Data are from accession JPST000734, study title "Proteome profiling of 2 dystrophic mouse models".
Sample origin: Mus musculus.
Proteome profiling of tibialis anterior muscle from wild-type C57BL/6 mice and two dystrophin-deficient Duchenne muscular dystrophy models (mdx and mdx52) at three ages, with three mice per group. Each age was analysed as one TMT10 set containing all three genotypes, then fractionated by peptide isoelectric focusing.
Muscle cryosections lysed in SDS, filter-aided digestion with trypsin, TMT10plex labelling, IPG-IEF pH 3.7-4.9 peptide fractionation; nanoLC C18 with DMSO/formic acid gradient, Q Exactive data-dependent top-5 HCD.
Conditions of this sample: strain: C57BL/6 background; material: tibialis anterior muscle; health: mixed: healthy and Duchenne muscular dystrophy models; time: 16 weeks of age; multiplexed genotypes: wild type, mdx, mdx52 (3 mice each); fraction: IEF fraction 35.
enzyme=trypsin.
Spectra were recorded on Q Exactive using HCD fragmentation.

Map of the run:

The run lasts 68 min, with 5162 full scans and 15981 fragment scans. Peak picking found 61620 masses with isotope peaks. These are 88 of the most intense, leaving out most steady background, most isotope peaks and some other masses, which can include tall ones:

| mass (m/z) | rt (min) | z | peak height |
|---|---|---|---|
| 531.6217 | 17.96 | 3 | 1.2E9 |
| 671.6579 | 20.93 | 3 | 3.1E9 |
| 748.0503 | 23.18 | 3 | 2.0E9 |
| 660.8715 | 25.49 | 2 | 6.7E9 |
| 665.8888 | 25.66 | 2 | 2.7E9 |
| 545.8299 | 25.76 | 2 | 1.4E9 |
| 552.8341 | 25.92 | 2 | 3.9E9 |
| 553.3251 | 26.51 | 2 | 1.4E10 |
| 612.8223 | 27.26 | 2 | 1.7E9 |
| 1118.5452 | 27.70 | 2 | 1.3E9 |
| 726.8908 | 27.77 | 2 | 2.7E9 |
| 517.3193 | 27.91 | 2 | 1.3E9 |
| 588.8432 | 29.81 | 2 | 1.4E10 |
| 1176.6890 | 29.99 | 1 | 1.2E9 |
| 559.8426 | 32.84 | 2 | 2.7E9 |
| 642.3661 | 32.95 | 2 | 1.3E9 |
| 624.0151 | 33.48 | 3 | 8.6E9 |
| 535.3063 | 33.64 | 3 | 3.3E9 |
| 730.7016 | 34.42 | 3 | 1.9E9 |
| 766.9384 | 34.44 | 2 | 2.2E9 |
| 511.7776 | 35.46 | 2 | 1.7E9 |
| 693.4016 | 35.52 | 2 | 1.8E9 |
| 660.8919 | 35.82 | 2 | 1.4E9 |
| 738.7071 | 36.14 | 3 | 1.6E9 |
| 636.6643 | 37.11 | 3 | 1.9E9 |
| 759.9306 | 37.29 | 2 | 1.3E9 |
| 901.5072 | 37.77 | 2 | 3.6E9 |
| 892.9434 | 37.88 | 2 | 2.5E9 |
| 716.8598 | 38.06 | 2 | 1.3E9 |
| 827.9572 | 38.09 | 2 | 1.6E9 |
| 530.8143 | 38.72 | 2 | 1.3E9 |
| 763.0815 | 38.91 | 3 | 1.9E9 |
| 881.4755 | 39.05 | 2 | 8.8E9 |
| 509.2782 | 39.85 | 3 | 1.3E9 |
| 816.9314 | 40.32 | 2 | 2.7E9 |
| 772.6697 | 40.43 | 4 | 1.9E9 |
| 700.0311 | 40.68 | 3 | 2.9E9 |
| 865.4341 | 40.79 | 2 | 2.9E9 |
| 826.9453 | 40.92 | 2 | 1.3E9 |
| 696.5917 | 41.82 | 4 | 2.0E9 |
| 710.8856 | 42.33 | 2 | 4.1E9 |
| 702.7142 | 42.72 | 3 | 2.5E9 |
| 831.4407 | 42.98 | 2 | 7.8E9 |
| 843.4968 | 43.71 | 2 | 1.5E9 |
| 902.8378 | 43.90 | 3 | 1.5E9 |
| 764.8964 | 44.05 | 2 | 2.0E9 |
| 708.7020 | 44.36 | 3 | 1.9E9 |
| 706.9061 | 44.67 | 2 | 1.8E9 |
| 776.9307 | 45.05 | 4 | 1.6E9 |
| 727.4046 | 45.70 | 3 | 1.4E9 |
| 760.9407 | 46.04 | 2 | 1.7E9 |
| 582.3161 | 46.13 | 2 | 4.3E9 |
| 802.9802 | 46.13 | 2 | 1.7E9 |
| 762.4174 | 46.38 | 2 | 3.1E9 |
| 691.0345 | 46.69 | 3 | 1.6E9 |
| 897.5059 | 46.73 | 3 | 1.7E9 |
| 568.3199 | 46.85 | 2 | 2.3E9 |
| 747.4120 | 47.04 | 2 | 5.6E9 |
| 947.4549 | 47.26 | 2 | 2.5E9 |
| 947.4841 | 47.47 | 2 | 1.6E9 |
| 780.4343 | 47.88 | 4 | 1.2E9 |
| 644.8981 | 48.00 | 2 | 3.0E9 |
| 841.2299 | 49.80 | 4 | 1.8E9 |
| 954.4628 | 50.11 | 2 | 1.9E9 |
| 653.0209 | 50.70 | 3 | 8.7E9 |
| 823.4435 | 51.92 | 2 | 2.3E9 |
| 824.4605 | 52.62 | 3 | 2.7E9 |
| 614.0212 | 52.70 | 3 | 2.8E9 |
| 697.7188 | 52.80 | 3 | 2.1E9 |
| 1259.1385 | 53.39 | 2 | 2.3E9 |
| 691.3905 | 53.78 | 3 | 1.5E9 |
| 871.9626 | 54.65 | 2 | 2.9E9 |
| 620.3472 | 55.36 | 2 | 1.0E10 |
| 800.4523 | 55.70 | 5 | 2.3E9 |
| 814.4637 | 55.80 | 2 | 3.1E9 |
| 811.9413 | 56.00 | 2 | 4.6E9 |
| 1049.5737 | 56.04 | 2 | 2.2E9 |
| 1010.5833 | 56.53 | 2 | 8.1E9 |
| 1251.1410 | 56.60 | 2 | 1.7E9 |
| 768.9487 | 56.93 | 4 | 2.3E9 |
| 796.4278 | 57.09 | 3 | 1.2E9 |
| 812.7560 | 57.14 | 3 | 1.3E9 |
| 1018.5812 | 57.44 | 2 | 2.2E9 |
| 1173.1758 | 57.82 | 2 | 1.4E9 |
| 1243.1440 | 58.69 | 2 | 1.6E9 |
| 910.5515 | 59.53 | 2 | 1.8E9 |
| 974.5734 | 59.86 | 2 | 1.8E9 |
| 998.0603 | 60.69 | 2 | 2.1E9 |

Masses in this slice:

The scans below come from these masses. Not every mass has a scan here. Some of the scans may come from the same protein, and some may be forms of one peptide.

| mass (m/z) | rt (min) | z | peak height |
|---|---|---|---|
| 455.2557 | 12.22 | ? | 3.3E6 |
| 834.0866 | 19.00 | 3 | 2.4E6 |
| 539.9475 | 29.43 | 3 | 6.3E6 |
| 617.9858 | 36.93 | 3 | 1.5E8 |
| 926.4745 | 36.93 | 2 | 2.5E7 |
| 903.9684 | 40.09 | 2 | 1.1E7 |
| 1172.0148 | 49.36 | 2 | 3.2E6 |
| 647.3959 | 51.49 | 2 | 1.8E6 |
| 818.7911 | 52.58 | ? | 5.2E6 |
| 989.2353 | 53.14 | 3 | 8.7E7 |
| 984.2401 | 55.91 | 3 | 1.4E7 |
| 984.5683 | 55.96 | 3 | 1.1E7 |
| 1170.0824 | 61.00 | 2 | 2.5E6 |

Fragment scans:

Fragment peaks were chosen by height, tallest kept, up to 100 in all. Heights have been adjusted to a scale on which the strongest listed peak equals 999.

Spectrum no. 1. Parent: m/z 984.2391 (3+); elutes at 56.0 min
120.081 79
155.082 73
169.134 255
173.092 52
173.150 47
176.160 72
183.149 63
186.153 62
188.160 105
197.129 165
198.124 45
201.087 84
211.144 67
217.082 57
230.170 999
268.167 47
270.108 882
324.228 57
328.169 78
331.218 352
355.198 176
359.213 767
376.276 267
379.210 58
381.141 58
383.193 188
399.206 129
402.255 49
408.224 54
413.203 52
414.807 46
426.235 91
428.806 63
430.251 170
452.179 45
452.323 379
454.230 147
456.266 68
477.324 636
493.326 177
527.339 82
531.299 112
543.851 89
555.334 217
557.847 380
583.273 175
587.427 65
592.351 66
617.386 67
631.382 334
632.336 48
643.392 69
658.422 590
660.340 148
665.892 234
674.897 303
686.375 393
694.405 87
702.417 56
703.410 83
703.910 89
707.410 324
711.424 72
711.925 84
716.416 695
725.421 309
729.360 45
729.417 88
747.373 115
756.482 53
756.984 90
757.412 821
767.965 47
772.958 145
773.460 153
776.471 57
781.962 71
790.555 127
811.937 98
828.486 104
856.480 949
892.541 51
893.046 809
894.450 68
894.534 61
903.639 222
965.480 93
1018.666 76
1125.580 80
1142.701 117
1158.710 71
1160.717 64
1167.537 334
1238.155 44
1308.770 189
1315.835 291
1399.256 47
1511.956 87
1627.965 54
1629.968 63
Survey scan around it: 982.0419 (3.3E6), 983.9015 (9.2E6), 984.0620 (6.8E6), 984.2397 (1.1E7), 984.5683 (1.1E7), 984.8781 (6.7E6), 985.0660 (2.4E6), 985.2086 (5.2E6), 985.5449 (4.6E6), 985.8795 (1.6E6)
Explained peaks: 376.276 (y1) | 790.555 (y3) | 903.639 (y4) | 452.323 (y4++) | 1018.666 (y5) | 1315.835 (y8) | 658.422 (y8++) | 1511.956 (y10) | 756.482 (y10++) | 359.213 (b1) | 456.266 (b2) | 555.334 (b3) | 686.375 (b4) | 757.412 (b5) | 856.480 (b6) | 1125.580 (b9) | 331.218 (a1) | 527.339 (a3) | 729.417 (a5) | 828.486 (a6) | 268.167 (internal AVP) | 270.108 (internal PGD) | 328.169 (internal PVM) | 383.193 (internal PGDL) | 399.206 (internal PVMA) | 413.203 (internal PSLD) | 454.230 (internal PGDLA) | 583.273 (internal PGDLAE) | 230.170 (intact tag) | 756.984 (y10++ isotope)
Leading candidate: (tmt)-EPVMAVPGDLAEPVPSLDLGK(tmt)K(tmt) isolated at M+1
Reliability: 99%
Protein: Myozenin-3 (Myoz3, Q8R4E4)

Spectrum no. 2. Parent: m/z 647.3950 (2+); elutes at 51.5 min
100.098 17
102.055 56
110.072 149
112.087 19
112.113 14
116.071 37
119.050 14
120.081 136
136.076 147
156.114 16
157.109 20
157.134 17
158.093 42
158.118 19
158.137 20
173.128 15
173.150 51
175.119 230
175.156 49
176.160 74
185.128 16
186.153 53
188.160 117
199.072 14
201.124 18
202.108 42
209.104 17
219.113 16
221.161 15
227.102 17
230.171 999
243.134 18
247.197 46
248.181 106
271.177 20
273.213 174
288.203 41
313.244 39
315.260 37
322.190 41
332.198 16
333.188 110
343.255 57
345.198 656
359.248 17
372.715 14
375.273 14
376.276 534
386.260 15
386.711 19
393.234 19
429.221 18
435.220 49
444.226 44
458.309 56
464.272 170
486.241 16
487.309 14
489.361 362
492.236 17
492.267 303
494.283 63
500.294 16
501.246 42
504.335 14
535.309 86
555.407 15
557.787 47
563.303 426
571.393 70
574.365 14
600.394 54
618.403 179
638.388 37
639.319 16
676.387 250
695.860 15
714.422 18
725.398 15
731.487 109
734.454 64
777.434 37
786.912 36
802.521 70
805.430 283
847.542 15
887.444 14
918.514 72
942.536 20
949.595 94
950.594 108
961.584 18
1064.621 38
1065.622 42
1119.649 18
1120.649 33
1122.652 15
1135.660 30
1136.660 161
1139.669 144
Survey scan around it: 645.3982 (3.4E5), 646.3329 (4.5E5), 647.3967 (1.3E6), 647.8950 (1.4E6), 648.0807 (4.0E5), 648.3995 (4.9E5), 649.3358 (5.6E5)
Explained peaks: 376.276 (y1) | 489.361 (y2) | 618.403 (y3) | 731.487 (y4) | 802.521 (y5) | 949.595 (y6) | 345.198 (b1) | 492.267 (b2) | 563.303 (b3) | 676.387 (b4) | 805.430 (b5) | 918.514 (b6) | 359.248 (y1-NH3) | 600.394 (y3-H2O) | 464.272 (a2) | 535.309 (a3) | 777.434 (a5) | 638.388 (p-H2O++) | 157.134 (internal AL-CO) | 185.128 (internal AL) | 219.113 (internal FA) | 243.134 (internal LE) | 332.198 (internal FAL) | 102.055 (imm E) | 120.081 (imm F) | 230.171 (intact tag) | 950.594 (y6 isotope)
Leading candidate: (tmt)-DFALELK(tmt)
Reliability: 99%
Protein: Guanylate-binding protein 3 (Gbp3, Q61107)

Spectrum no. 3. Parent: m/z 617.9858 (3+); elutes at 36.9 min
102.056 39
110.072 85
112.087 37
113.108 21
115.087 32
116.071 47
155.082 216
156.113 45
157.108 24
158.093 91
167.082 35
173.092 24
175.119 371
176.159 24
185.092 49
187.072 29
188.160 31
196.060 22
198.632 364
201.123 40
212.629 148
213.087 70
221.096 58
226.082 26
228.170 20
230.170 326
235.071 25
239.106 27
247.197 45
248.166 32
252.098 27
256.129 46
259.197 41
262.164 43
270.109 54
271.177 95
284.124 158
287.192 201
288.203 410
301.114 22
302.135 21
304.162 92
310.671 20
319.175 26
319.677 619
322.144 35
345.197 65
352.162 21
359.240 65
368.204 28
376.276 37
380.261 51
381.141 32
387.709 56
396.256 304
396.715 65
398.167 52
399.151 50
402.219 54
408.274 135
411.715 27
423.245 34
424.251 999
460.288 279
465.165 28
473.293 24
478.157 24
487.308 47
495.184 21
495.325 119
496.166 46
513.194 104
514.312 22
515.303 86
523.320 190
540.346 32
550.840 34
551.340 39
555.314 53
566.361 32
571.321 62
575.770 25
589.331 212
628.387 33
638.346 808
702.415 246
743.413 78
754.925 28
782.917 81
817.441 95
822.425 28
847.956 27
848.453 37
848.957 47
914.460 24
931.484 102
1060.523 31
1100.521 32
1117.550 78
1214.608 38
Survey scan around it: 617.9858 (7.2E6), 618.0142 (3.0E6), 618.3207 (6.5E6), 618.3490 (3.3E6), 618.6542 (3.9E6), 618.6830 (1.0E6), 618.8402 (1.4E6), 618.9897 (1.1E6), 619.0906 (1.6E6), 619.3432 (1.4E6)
Explained peaks: 175.119 (y1) | 288.203 (y2) | 359.240 (y3) | 460.288 (y4) | 589.331 (y5) | 702.415 (y6) | 817.441 (y7) | 931.484 (y8) | 1060.523 (y9) | 1117.550 (y10) | 1214.608 (y11) | 287.192 (b1) | 424.251 (b2) | 212.629 (b2++) | 523.320 (b3) | 262.164 (b3++) | 638.346 (b4) | 319.677 (b4++) | 368.204 (b5++) | 396.715 (b6++) | 575.770 (b9++) | 157.108 (y1-H2O) | 158.093 (y1-NH3) | 271.177 (y2-NH3) | 571.321 (y5-H2O) | 914.460 (y8-NH3) | 1100.521 (y10-NH3) | 310.671 (b4-H2O++) | 387.709 (b6-H2O++) | 259.197 (a1) | 396.256 (a2) | 495.325 (a3) | 155.082 (internal PG) | 173.092 (internal TA) | 185.092 (internal DP-CO) | 187.072 (internal GE) | 213.087 (internal DP) | 270.109 (internal DPG) | 284.124 (internal PGE) | 301.114 (internal GEN) | 302.135 (internal ETA) | 352.162 (internal HVD) | 398.167 (internal PGEN) | 399.151 (internal DPGE) | 513.194 (internal PGEND) | 102.056 (imm E) | 110.072 (imm H) | 112.087 (imm R-NH3) | 230.170 (intact tag)
Leading candidate: (tmt)-GHVDPGENDLETALR
Reliability: 99%
Protein: Bis(5'-nucleosyl)-tetraphosphatase [asymmetrical] (Nudt2, P56380)

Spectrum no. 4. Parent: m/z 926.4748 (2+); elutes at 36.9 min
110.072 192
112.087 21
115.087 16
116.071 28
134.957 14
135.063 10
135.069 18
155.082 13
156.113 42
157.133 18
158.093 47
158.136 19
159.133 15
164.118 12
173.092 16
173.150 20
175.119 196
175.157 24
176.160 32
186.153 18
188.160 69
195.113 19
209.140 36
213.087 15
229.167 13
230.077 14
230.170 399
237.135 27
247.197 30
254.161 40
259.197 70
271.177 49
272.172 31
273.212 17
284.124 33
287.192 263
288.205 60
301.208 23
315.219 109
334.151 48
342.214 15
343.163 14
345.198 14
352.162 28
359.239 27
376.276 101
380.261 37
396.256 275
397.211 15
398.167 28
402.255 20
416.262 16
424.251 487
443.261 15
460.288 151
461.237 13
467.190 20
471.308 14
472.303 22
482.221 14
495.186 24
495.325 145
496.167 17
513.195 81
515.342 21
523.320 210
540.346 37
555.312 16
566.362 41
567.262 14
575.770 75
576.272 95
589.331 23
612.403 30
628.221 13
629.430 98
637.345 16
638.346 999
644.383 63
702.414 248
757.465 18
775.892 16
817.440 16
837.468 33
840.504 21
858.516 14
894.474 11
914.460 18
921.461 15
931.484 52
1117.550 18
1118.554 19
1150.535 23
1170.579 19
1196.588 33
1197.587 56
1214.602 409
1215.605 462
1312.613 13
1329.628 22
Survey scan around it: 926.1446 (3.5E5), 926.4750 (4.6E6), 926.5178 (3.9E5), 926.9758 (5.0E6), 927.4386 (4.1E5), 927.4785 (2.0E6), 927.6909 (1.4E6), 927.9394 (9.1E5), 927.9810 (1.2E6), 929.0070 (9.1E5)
Same neutral mass as scan 3, in a different charge state and at about the same time. Shared peaks include that scan's y3, y4, y5, y6, y7, y8, y10 and y11.
Explained peaks: 175.119 (y1) | 288.205 (y2) | 359.239 (y3) | 460.288 (y4) | 589.331 (y5) | 702.414 (y6) | 817.440 (y7) | 931.484 (y8) | 1117.550 (y10) | 1214.602 (y11) | 1329.628 (y12) | 287.192 (b1) | 424.251 (b2) | 523.320 (b3) | 638.346 (b4) | 921.461 (b7) | 461.237 (b7++) | 1150.535 (b9) | 575.770 (b9++) | 158.093 (y1-NH3) | 271.177 (y2-NH3) | 342.214 (y3-NH3) | 443.261 (y4-NH3) | 914.460 (y8-NH3) | 1196.588 (y11-H2O) | 1312.613 (y12-NH3) | 567.262 (b9-NH3++) | 259.197 (a1) | 396.256 (a2) | 495.325 (a3) | 155.082 (internal PG) | 173.092 (internal TA) | 209.140 (internal HV-CO) | 213.087 (internal DP) | 230.077 (internal ND) | 237.135 (internal HV) | 284.124 (internal PGE) | 343.163 (internal NDL) | 352.162 (internal HVD) | 398.167 (internal PGEN) | 513.195 (internal PGEND) | 110.072 (imm H) | 112.087 (imm R-NH3) | 230.170 (intact tag) | 576.272 (b9++ isotope) | 1118.554 (y10 isotope) | 1215.605 (y11 isotope)
Leading candidate: (tmt)-GHVDPGENDLETALR
Reliability: 99%
Protein: Bis(5'-nucleosyl)-tetraphosphatase [asymmetrical] (Nudt2, P56380)

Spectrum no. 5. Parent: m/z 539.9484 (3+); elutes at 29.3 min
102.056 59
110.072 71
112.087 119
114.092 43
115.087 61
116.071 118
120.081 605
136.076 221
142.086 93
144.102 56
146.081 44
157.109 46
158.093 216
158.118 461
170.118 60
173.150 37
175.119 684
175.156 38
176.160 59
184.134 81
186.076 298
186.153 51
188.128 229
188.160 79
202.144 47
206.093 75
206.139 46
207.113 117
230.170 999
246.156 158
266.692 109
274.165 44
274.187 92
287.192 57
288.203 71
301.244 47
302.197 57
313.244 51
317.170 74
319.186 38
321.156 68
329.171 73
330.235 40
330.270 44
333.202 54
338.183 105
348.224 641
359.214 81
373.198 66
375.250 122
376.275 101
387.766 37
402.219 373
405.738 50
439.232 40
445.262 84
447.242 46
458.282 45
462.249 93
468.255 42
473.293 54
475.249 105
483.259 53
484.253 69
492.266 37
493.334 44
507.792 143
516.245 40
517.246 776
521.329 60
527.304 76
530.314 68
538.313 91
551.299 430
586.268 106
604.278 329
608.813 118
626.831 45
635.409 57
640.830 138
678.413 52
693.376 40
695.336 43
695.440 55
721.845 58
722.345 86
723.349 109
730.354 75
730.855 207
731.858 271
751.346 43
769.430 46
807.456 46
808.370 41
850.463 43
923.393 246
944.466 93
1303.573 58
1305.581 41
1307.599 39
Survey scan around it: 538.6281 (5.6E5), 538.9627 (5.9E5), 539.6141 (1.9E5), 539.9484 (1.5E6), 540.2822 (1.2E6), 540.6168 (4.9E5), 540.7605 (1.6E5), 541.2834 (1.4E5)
Explained peaks: 175.119 (y1) | 338.183 (y2) | 695.440 (y3) | 348.224 (y3++) | 405.738 (y4++) | 551.299 (y7++) | 608.813 (y8++) | 287.192 (b1) | 402.219 (b2) | 517.246 (b3) | 604.278 (b4) | 751.346 (b5) | 808.370 (b6) | 923.393 (b7) | 640.830 (b8++) | 157.109 (y1-H2O) | 158.093 (y1-NH3) | 321.156 (y2-NH3) | 678.413 (y3-NH3) | 850.463 (y5-NH3) | 586.268 (b4-H2O) | 723.349 (a5) | 473.293 (internal DK(tmt)) | 493.334 (internal K(tmt)Y-CO) | 521.329 (internal K(tmt)Y) | 530.314 (internal GDK(tmt)) | 693.376 (internal GDK(tmt)Y) | 112.087 (imm R-NH3) | 120.081 (imm F) | 136.076 (imm Y) | 230.170 (intact tag)
Leading candidate: (tmt)-GDDSFGDK(tmt)YR
Reliability: 99%
Protein: Eukaryotic translation initiation factor 4B (Eif4b, Q8BGD9)

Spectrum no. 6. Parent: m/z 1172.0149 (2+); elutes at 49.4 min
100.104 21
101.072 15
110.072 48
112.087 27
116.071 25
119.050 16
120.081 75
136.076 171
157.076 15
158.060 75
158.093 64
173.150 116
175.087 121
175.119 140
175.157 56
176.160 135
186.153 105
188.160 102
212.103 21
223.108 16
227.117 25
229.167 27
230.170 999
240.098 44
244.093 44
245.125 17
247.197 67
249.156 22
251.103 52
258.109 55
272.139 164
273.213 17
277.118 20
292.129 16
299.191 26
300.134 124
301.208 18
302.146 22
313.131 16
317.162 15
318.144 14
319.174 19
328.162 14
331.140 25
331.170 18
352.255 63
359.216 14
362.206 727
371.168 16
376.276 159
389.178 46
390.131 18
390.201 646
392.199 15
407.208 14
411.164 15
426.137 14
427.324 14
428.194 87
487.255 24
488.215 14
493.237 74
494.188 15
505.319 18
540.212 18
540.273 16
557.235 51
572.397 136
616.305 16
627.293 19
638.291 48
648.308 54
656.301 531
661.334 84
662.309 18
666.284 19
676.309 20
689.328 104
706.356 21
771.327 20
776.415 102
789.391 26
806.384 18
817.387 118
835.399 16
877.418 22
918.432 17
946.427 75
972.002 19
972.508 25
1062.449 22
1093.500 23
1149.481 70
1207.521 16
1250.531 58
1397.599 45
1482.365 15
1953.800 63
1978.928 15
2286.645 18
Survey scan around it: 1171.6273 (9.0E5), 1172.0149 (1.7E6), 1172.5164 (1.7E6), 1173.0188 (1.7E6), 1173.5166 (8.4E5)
Explained peaks: 175.119 (y1) | 319.174 (y3) | 493.237 (y5) | 656.301 (y6) | 771.327 (y7) | 1062.449 (y9) | 1149.481 (y10) | 1250.531 (y11) | 1397.599 (y12) | 390.201 (b1) | 487.255 (b2) | 689.328 (b3) | 817.387 (b4) | 946.427 (b5) | 1093.500 (b6) | 158.093 (y1-NH3) | 245.125 (y2-NH3) | 302.146 (y3-NH3) | 389.178 (y4-NH3) | 638.291 (y6-H2O) | 362.206 (a1) | 661.334 (a3) | 789.391 (a4) | 918.432 (a5) | 223.108 (internal SY-CO) | 240.098 (internal QE-H2O) | 244.093 (internal QD) | 251.103 (internal SY) | 258.109 (internal QE) | 272.139 (internal PW(ox)-CO) | 277.118 (internal EF) | 292.129 (internal YQ) | 300.134 (internal PW(ox)) | 331.140 (internal W(ox)Q) | 428.194 (internal PW(ox)Q) | 494.188 (internal SYQD) | 557.235 (internal PW(ox)QE) | 101.072 (imm Q) | 112.087 (imm R-NH3) | 120.081 (imm F) | 136.076 (imm Y) | 230.170 (intact tag)
Leading candidate: (tmt)-C(cam)PW(ox)QEFTSYQDYSSGSR
Reliability: 70%
Protein: Myozenin-3 (Myoz3, Q8R4E4), if the peptide is right

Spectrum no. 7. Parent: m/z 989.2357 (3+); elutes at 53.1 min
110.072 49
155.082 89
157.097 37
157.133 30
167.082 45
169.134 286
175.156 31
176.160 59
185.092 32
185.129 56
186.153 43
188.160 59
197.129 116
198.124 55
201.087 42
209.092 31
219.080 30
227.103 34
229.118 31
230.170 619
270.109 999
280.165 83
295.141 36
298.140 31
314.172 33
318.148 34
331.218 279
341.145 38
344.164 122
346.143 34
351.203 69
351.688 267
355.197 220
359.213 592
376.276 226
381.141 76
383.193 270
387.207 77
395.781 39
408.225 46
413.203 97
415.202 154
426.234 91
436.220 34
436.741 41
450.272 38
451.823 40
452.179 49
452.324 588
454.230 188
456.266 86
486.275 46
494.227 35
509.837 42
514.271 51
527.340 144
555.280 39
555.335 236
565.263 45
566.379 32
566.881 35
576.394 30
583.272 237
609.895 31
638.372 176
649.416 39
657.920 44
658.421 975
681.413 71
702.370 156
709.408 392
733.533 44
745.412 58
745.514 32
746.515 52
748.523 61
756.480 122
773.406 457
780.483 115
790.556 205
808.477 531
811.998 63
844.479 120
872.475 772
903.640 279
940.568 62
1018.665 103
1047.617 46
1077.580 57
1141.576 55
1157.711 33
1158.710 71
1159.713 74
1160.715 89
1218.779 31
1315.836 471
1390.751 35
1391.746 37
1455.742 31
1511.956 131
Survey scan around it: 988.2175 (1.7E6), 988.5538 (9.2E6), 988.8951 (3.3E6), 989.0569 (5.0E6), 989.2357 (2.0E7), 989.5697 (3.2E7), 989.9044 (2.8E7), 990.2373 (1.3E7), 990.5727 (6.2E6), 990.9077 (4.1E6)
Explained peaks: 376.276 (y1) | 733.533 (y2) | 790.556 (y3) | 395.781 (y3++) | 903.640 (y4) | 452.324 (y4++) | 1018.665 (y5) | 509.837 (y5++) | 566.379 (y6++) | 1218.779 (y7) | 609.895 (y7++) | 1315.836 (y8) | 658.421 (y8++) | 1511.956 (y10) | 756.480 (y10++) | 1047.617 (y16++) | 359.213 (b1) | 456.266 (b2) | 555.335 (b3) | 702.370 (b4) | 773.406 (b5) | 872.475 (b6) | 1141.576 (b9) | 649.416 (y8-H2O++) | 811.998 (y11-H2O++) | 638.372 (b4-CH4SO) | 709.408 (b5-CH4SO) | 808.477 (b6-CH4SO) | 1077.580 (b9-CH4SO) | 331.218 (a1) | 527.340 (a3) | 745.412 (a5) | 844.479 (a6) | 155.082 (internal PG) | 157.097 (internal PS-CO) | 157.133 (internal LA-CO) | 167.082 (internal PS-H2O) | 169.134 (internal PV-CO) | 185.092 (internal PS) | 185.129 (internal LA) | 197.129 (internal PV) | 201.087 (internal AE) | 209.092 (internal EP-H2O) | 219.080 (internal M(ox)A) | 227.103 (internal EP) | 229.118 (internal DL) | 270.109 (internal PGD) | 298.140 (internal AEP) | 314.172 (internal LAE) | 318.148 (internal VM(ox)A) | 344.164 (internal PVM(ox)) | 383.193 (internal PGDL) | 413.203 (internal PSLD) | 415.202 (internal PVM(ox)A) | 454.230 (internal PGDLA) | 514.271 (internal PVM(ox)AV) | 583.272 (internal PGDLAE) | 230.170 (intact tag) | 566.881 (y6++ isotope)
Leading candidate: (tmt)-EPVM(ox)AVPGDLAEPVPSLDLGK(tmt)K(tmt)
Reliability: 99%
Protein: Myozenin-3 (Myoz3, Q8R4E4)

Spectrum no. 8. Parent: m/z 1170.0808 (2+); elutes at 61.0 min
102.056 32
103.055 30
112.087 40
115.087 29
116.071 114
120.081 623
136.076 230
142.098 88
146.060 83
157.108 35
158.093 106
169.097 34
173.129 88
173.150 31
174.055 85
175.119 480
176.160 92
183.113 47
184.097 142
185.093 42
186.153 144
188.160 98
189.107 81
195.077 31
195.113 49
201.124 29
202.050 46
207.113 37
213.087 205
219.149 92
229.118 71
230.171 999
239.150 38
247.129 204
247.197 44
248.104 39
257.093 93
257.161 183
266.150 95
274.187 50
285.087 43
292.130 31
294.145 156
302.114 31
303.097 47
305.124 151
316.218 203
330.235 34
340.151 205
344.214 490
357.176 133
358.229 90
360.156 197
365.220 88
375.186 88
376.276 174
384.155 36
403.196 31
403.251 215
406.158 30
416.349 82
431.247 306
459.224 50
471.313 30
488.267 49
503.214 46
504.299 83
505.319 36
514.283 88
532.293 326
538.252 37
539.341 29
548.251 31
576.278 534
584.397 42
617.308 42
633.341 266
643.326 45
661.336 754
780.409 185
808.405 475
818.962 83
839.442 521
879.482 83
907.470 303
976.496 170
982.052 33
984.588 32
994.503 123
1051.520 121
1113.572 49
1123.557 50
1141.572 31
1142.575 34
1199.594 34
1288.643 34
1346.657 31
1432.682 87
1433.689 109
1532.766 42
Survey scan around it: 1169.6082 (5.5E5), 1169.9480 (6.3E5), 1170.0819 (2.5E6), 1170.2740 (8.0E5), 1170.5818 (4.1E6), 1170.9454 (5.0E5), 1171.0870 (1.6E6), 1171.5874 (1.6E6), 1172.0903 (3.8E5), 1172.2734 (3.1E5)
Explained peaks: 175.119 (y1) | 274.187 (y2) | 839.442 (y6) | 1051.520 (y8) | 1432.682 (y11) | 344.214 (b1) | 431.247 (b2) | 532.293 (b3) | 661.336 (b4) | 808.405 (b5) | 907.470 (b6) | 994.503 (b7) | 1141.572 (b8) | 1288.643 (b9) | 157.108 (y1-H2O) | 158.093 (y1-NH3) | 257.161 (y2-NH3) | 576.278 (y4-NH3) | 514.283 (b3-H2O) | 643.326 (b4-H2O) | 976.496 (b7-H2O) | 1123.557 (b8-H2O) | 316.218 (a1) | 403.251 (a2) | 504.299 (a3) | 633.341 (a4) | 780.409 (a5) | 879.482 (a6) | 1113.572 (a8) | 173.129 (internal TV-CO) | 183.113 (internal TV-H2O) | 185.093 (internal PD-CO) | 201.124 (internal TV) | 213.087 (internal PD) | 360.156 (internal FPD) | 459.224 (internal PDFV) | 102.056 (imm E) | 112.087 (imm R-NH3) | 120.081 (imm F) | 230.171 (intact tag) | 1142.575 (b8 isotope) | 1433.689 (y11 isotope)
Leading candidate: (tmt)-NSTEFVSFFPDFVW(diox)TVR
Reliability: 85%
Protein: Guanylate-binding protein 4 (Gbp4, A4UUI3) (or a close relative)

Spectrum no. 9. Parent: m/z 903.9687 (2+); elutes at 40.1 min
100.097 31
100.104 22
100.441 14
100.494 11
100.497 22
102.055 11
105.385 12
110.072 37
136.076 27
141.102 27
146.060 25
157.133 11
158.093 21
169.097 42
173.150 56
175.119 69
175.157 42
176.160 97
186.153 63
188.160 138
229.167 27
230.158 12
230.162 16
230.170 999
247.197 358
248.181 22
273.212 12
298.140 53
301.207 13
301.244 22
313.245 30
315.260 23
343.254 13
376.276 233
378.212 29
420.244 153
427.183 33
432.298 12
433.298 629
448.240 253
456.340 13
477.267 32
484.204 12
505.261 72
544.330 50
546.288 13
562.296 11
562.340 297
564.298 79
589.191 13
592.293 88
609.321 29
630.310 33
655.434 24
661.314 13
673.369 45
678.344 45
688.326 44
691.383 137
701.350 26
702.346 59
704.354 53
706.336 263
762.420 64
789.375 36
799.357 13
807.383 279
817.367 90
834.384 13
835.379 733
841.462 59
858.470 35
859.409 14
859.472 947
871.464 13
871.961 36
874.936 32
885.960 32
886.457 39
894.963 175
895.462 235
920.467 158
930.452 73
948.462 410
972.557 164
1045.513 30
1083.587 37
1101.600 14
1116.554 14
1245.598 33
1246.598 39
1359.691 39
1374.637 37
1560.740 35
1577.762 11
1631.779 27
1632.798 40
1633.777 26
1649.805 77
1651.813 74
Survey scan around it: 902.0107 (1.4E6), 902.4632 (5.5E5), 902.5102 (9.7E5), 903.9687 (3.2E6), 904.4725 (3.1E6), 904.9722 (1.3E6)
Explained peaks: 376.276 (y1) | 433.298 (y2) | 562.340 (y3) | 691.383 (y4) | 762.420 (y5) | 859.472 (y6) | 972.557 (y7) | 1101.600 (y8) | 1359.691 (y11) | 448.240 (b1) | 505.261 (b2) | 592.293 (b3) | 706.336 (b4) | 835.379 (b5) | 948.462 (b6) | 1045.513 (b7) | 1116.554 (b8) | 1245.598 (b9) | 1374.637 (b10) | 544.330 (y3-H2O) | 673.369 (y4-H2O) | 841.462 (y6-H2O) | 1083.587 (y8-H2O) | 688.326 (b4-H2O) | 817.367 (b5-H2O) | 930.452 (b6-H2O) | 420.244 (a1) | 477.267 (a2) | 564.298 (a3) | 678.344 (a4) | 807.383 (a5) | 920.467 (a6) | 894.963 (p-H2O++) | 895.462 (p-NH3++) | 141.102 (internal PA-CO) | 169.097 (internal PA) | 298.140 (internal PAE) | 427.183 (internal PAEE) | 484.204 (internal PAEEG) | 102.055 (imm E) | 230.170 (intact tag) | 1246.598 (b9 isotope)
Leading candidate: (tmt)-W(diox)GSNELPAEEGK(tmt)
Reliability: 90%
Protein: Sarcoplasmic/endoplasmic reticulum calcium ATPase 2 (Atp2a2, O55143)

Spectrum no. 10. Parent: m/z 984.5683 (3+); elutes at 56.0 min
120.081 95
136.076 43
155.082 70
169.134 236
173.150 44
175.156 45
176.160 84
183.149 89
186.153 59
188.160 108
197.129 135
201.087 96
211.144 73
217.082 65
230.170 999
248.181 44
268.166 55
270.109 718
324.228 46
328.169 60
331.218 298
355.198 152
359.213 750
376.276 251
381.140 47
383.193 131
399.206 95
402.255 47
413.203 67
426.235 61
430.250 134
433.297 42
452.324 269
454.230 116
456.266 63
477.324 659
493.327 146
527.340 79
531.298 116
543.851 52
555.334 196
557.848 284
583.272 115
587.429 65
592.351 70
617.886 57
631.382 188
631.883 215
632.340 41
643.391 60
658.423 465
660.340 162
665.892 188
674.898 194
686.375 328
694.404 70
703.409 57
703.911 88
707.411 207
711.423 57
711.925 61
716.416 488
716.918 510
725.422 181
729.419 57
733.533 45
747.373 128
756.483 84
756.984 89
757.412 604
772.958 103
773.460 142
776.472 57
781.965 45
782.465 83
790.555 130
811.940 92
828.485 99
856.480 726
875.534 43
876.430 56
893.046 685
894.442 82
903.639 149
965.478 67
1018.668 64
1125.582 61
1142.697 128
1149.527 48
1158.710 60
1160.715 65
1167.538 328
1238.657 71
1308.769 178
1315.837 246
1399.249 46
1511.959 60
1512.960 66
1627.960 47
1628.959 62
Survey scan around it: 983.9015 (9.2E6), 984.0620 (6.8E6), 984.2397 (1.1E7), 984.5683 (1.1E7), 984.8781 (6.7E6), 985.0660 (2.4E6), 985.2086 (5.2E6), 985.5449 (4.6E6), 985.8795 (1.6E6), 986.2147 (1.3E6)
Explained peaks: 376.276 (y1) | 733.533 (y2) | 790.555 (y3) | 903.639 (y4) | 452.324 (y4++) | 1018.668 (y5) | 1315.837 (y8) | 658.423 (y8++) | 1511.959 (y10) | 756.483 (y10++) | 359.213 (b1) | 456.266 (b2) | 555.334 (b3) | 686.375 (b4) | 757.412 (b5) | 856.480 (b6) | 1125.582 (b9) | 1238.657 (b10) | 331.218 (a1) | 527.340 (a3) | 729.419 (a5) | 828.485 (a6) | 268.166 (internal AVP) | 270.109 (internal PGD) | 328.169 (internal PVM) | 383.193 (internal PGDL) | 399.206 (internal PVMA) | 413.203 (internal PSLD) | 454.230 (internal PGDLA) | 583.272 (internal PGDLAE) | 230.170 (intact tag) | 756.984 (y10++ isotope) | 1512.960 (y10 isotope)
Leading candidate: (tmt)-EPVMAVPGDLAEPVPSLDLGK(tmt)K(tmt) isolated at M+2
Reliability: 99%
Protein: Myozenin-3 (Myoz3, Q8R4E4)

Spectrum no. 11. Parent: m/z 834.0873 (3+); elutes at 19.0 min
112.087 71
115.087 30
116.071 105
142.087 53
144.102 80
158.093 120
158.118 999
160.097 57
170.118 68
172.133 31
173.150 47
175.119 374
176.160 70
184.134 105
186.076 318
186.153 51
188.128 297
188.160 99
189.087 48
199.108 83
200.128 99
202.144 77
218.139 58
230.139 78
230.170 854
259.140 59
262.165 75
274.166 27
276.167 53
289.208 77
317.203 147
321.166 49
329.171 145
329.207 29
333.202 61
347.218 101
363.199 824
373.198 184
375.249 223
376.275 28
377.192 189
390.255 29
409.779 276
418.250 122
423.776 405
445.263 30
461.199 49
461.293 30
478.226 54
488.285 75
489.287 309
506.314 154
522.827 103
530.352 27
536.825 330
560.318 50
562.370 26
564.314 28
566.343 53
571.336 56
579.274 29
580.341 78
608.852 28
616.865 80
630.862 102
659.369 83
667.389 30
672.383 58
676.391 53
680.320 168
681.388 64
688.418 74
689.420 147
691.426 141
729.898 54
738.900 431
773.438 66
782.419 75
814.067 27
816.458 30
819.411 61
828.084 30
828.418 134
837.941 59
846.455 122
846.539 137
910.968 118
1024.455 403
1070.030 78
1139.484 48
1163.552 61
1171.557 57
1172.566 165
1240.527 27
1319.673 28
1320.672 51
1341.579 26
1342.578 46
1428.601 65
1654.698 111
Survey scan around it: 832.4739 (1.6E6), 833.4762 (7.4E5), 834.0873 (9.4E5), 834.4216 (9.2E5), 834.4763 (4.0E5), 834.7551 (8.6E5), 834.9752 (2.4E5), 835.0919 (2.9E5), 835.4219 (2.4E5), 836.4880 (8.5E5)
Explained peaks: 175.119 (y1) | 276.167 (y2) | 363.199 (y3) | 478.226 (y4) | 579.274 (y5) | 680.320 (y6) | 1024.455 (y9) | 1139.484 (y10) | 1240.527 (y11) | 1341.579 (y12) | 1428.601 (y13) | 1654.698 (y15) | 317.203 (b1) | 418.250 (b2) | 489.287 (b3) | 846.539 (b4) | 423.776 (b4++) | 536.825 (b6++) | 580.341 (b7++) | 630.862 (b8++) | 681.388 (b9++) | 738.900 (b10++) | 782.419 (b11++) | 846.455 (b12++) | 910.968 (b13++) | 158.093 (y1-NH3) | 259.140 (y2-NH3) | 461.199 (y4-NH3) | 571.336 (b7-H2O++) | 672.383 (b9-H2O++) | 729.898 (b10-H2O++) | 837.941 (b12-NH3++) | 289.208 (a1) | 390.255 (a2) | 461.293 (a3) | 828.084 (p-H2O+++) | 828.418 (p-NH3+++) | 189.087 (internal ST) | 530.352 (internal TAK(tmt)) | 112.087 (imm R-NH3) | 230.170 (intact tag)
Leading candidate: (tmt)-STAK(tmt)PESTTN(deam)SQETTDSTR
Reliability: 99%
Protein: Proline rich basic protein 1 (Prob1, A0A087WR45)

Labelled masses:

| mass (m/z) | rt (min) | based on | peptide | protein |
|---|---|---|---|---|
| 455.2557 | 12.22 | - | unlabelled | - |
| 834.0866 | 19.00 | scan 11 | (tmt)-STAK(tmt)PESTTN(deam)SQETTDSTR | Prob1 |
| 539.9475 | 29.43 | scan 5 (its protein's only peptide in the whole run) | (tmt)-GDDSFGDK(tmt)YR | Eif4b (rests on one peptide) |
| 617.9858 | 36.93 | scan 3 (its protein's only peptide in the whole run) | (tmt)-GHVDPGENDLETALR | Nudt2 (rests on one peptide) |
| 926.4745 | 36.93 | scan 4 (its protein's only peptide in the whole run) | (tmt)-GHVDPGENDLETALR | Nudt2 (rests on one peptide) |
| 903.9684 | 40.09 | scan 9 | (tmt)-W(diox)GSNELPAEEGK(tmt) | Atp2a2 |
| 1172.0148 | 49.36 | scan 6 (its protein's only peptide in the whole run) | (tmt)-C(cam)PW(ox)QEFTSYQDYSSGSR (uncertain) | Myoz3, if the peptide is right (rests on one peptide) |
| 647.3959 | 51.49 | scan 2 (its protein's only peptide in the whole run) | (tmt)-DFALELK(tmt) | Gbp3 (rests on one peptide) |
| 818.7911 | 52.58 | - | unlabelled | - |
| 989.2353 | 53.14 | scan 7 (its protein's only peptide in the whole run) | (tmt)-EPVM(ox)AVPGDLAEPVPSLDLGK(tmt)K(tmt) | Myoz3 (rests on one peptide) |
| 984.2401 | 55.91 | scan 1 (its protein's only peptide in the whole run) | (tmt)-EPVMAVPGDLAEPVPSLDLGK(tmt)K(tmt) isolated at M+1 | Myoz3 (rests on one peptide) |
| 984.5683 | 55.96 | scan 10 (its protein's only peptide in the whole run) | (tmt)-EPVMAVPGDLAEPVPSLDLGK(tmt)K(tmt) isolated at M+2 | Myoz3 (rests on one peptide) |
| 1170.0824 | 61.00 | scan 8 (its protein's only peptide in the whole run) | (tmt)-NSTEFVSFFPDFVW(diox)TVR | Gbp4 (or a close relative) (rests on one peptide) |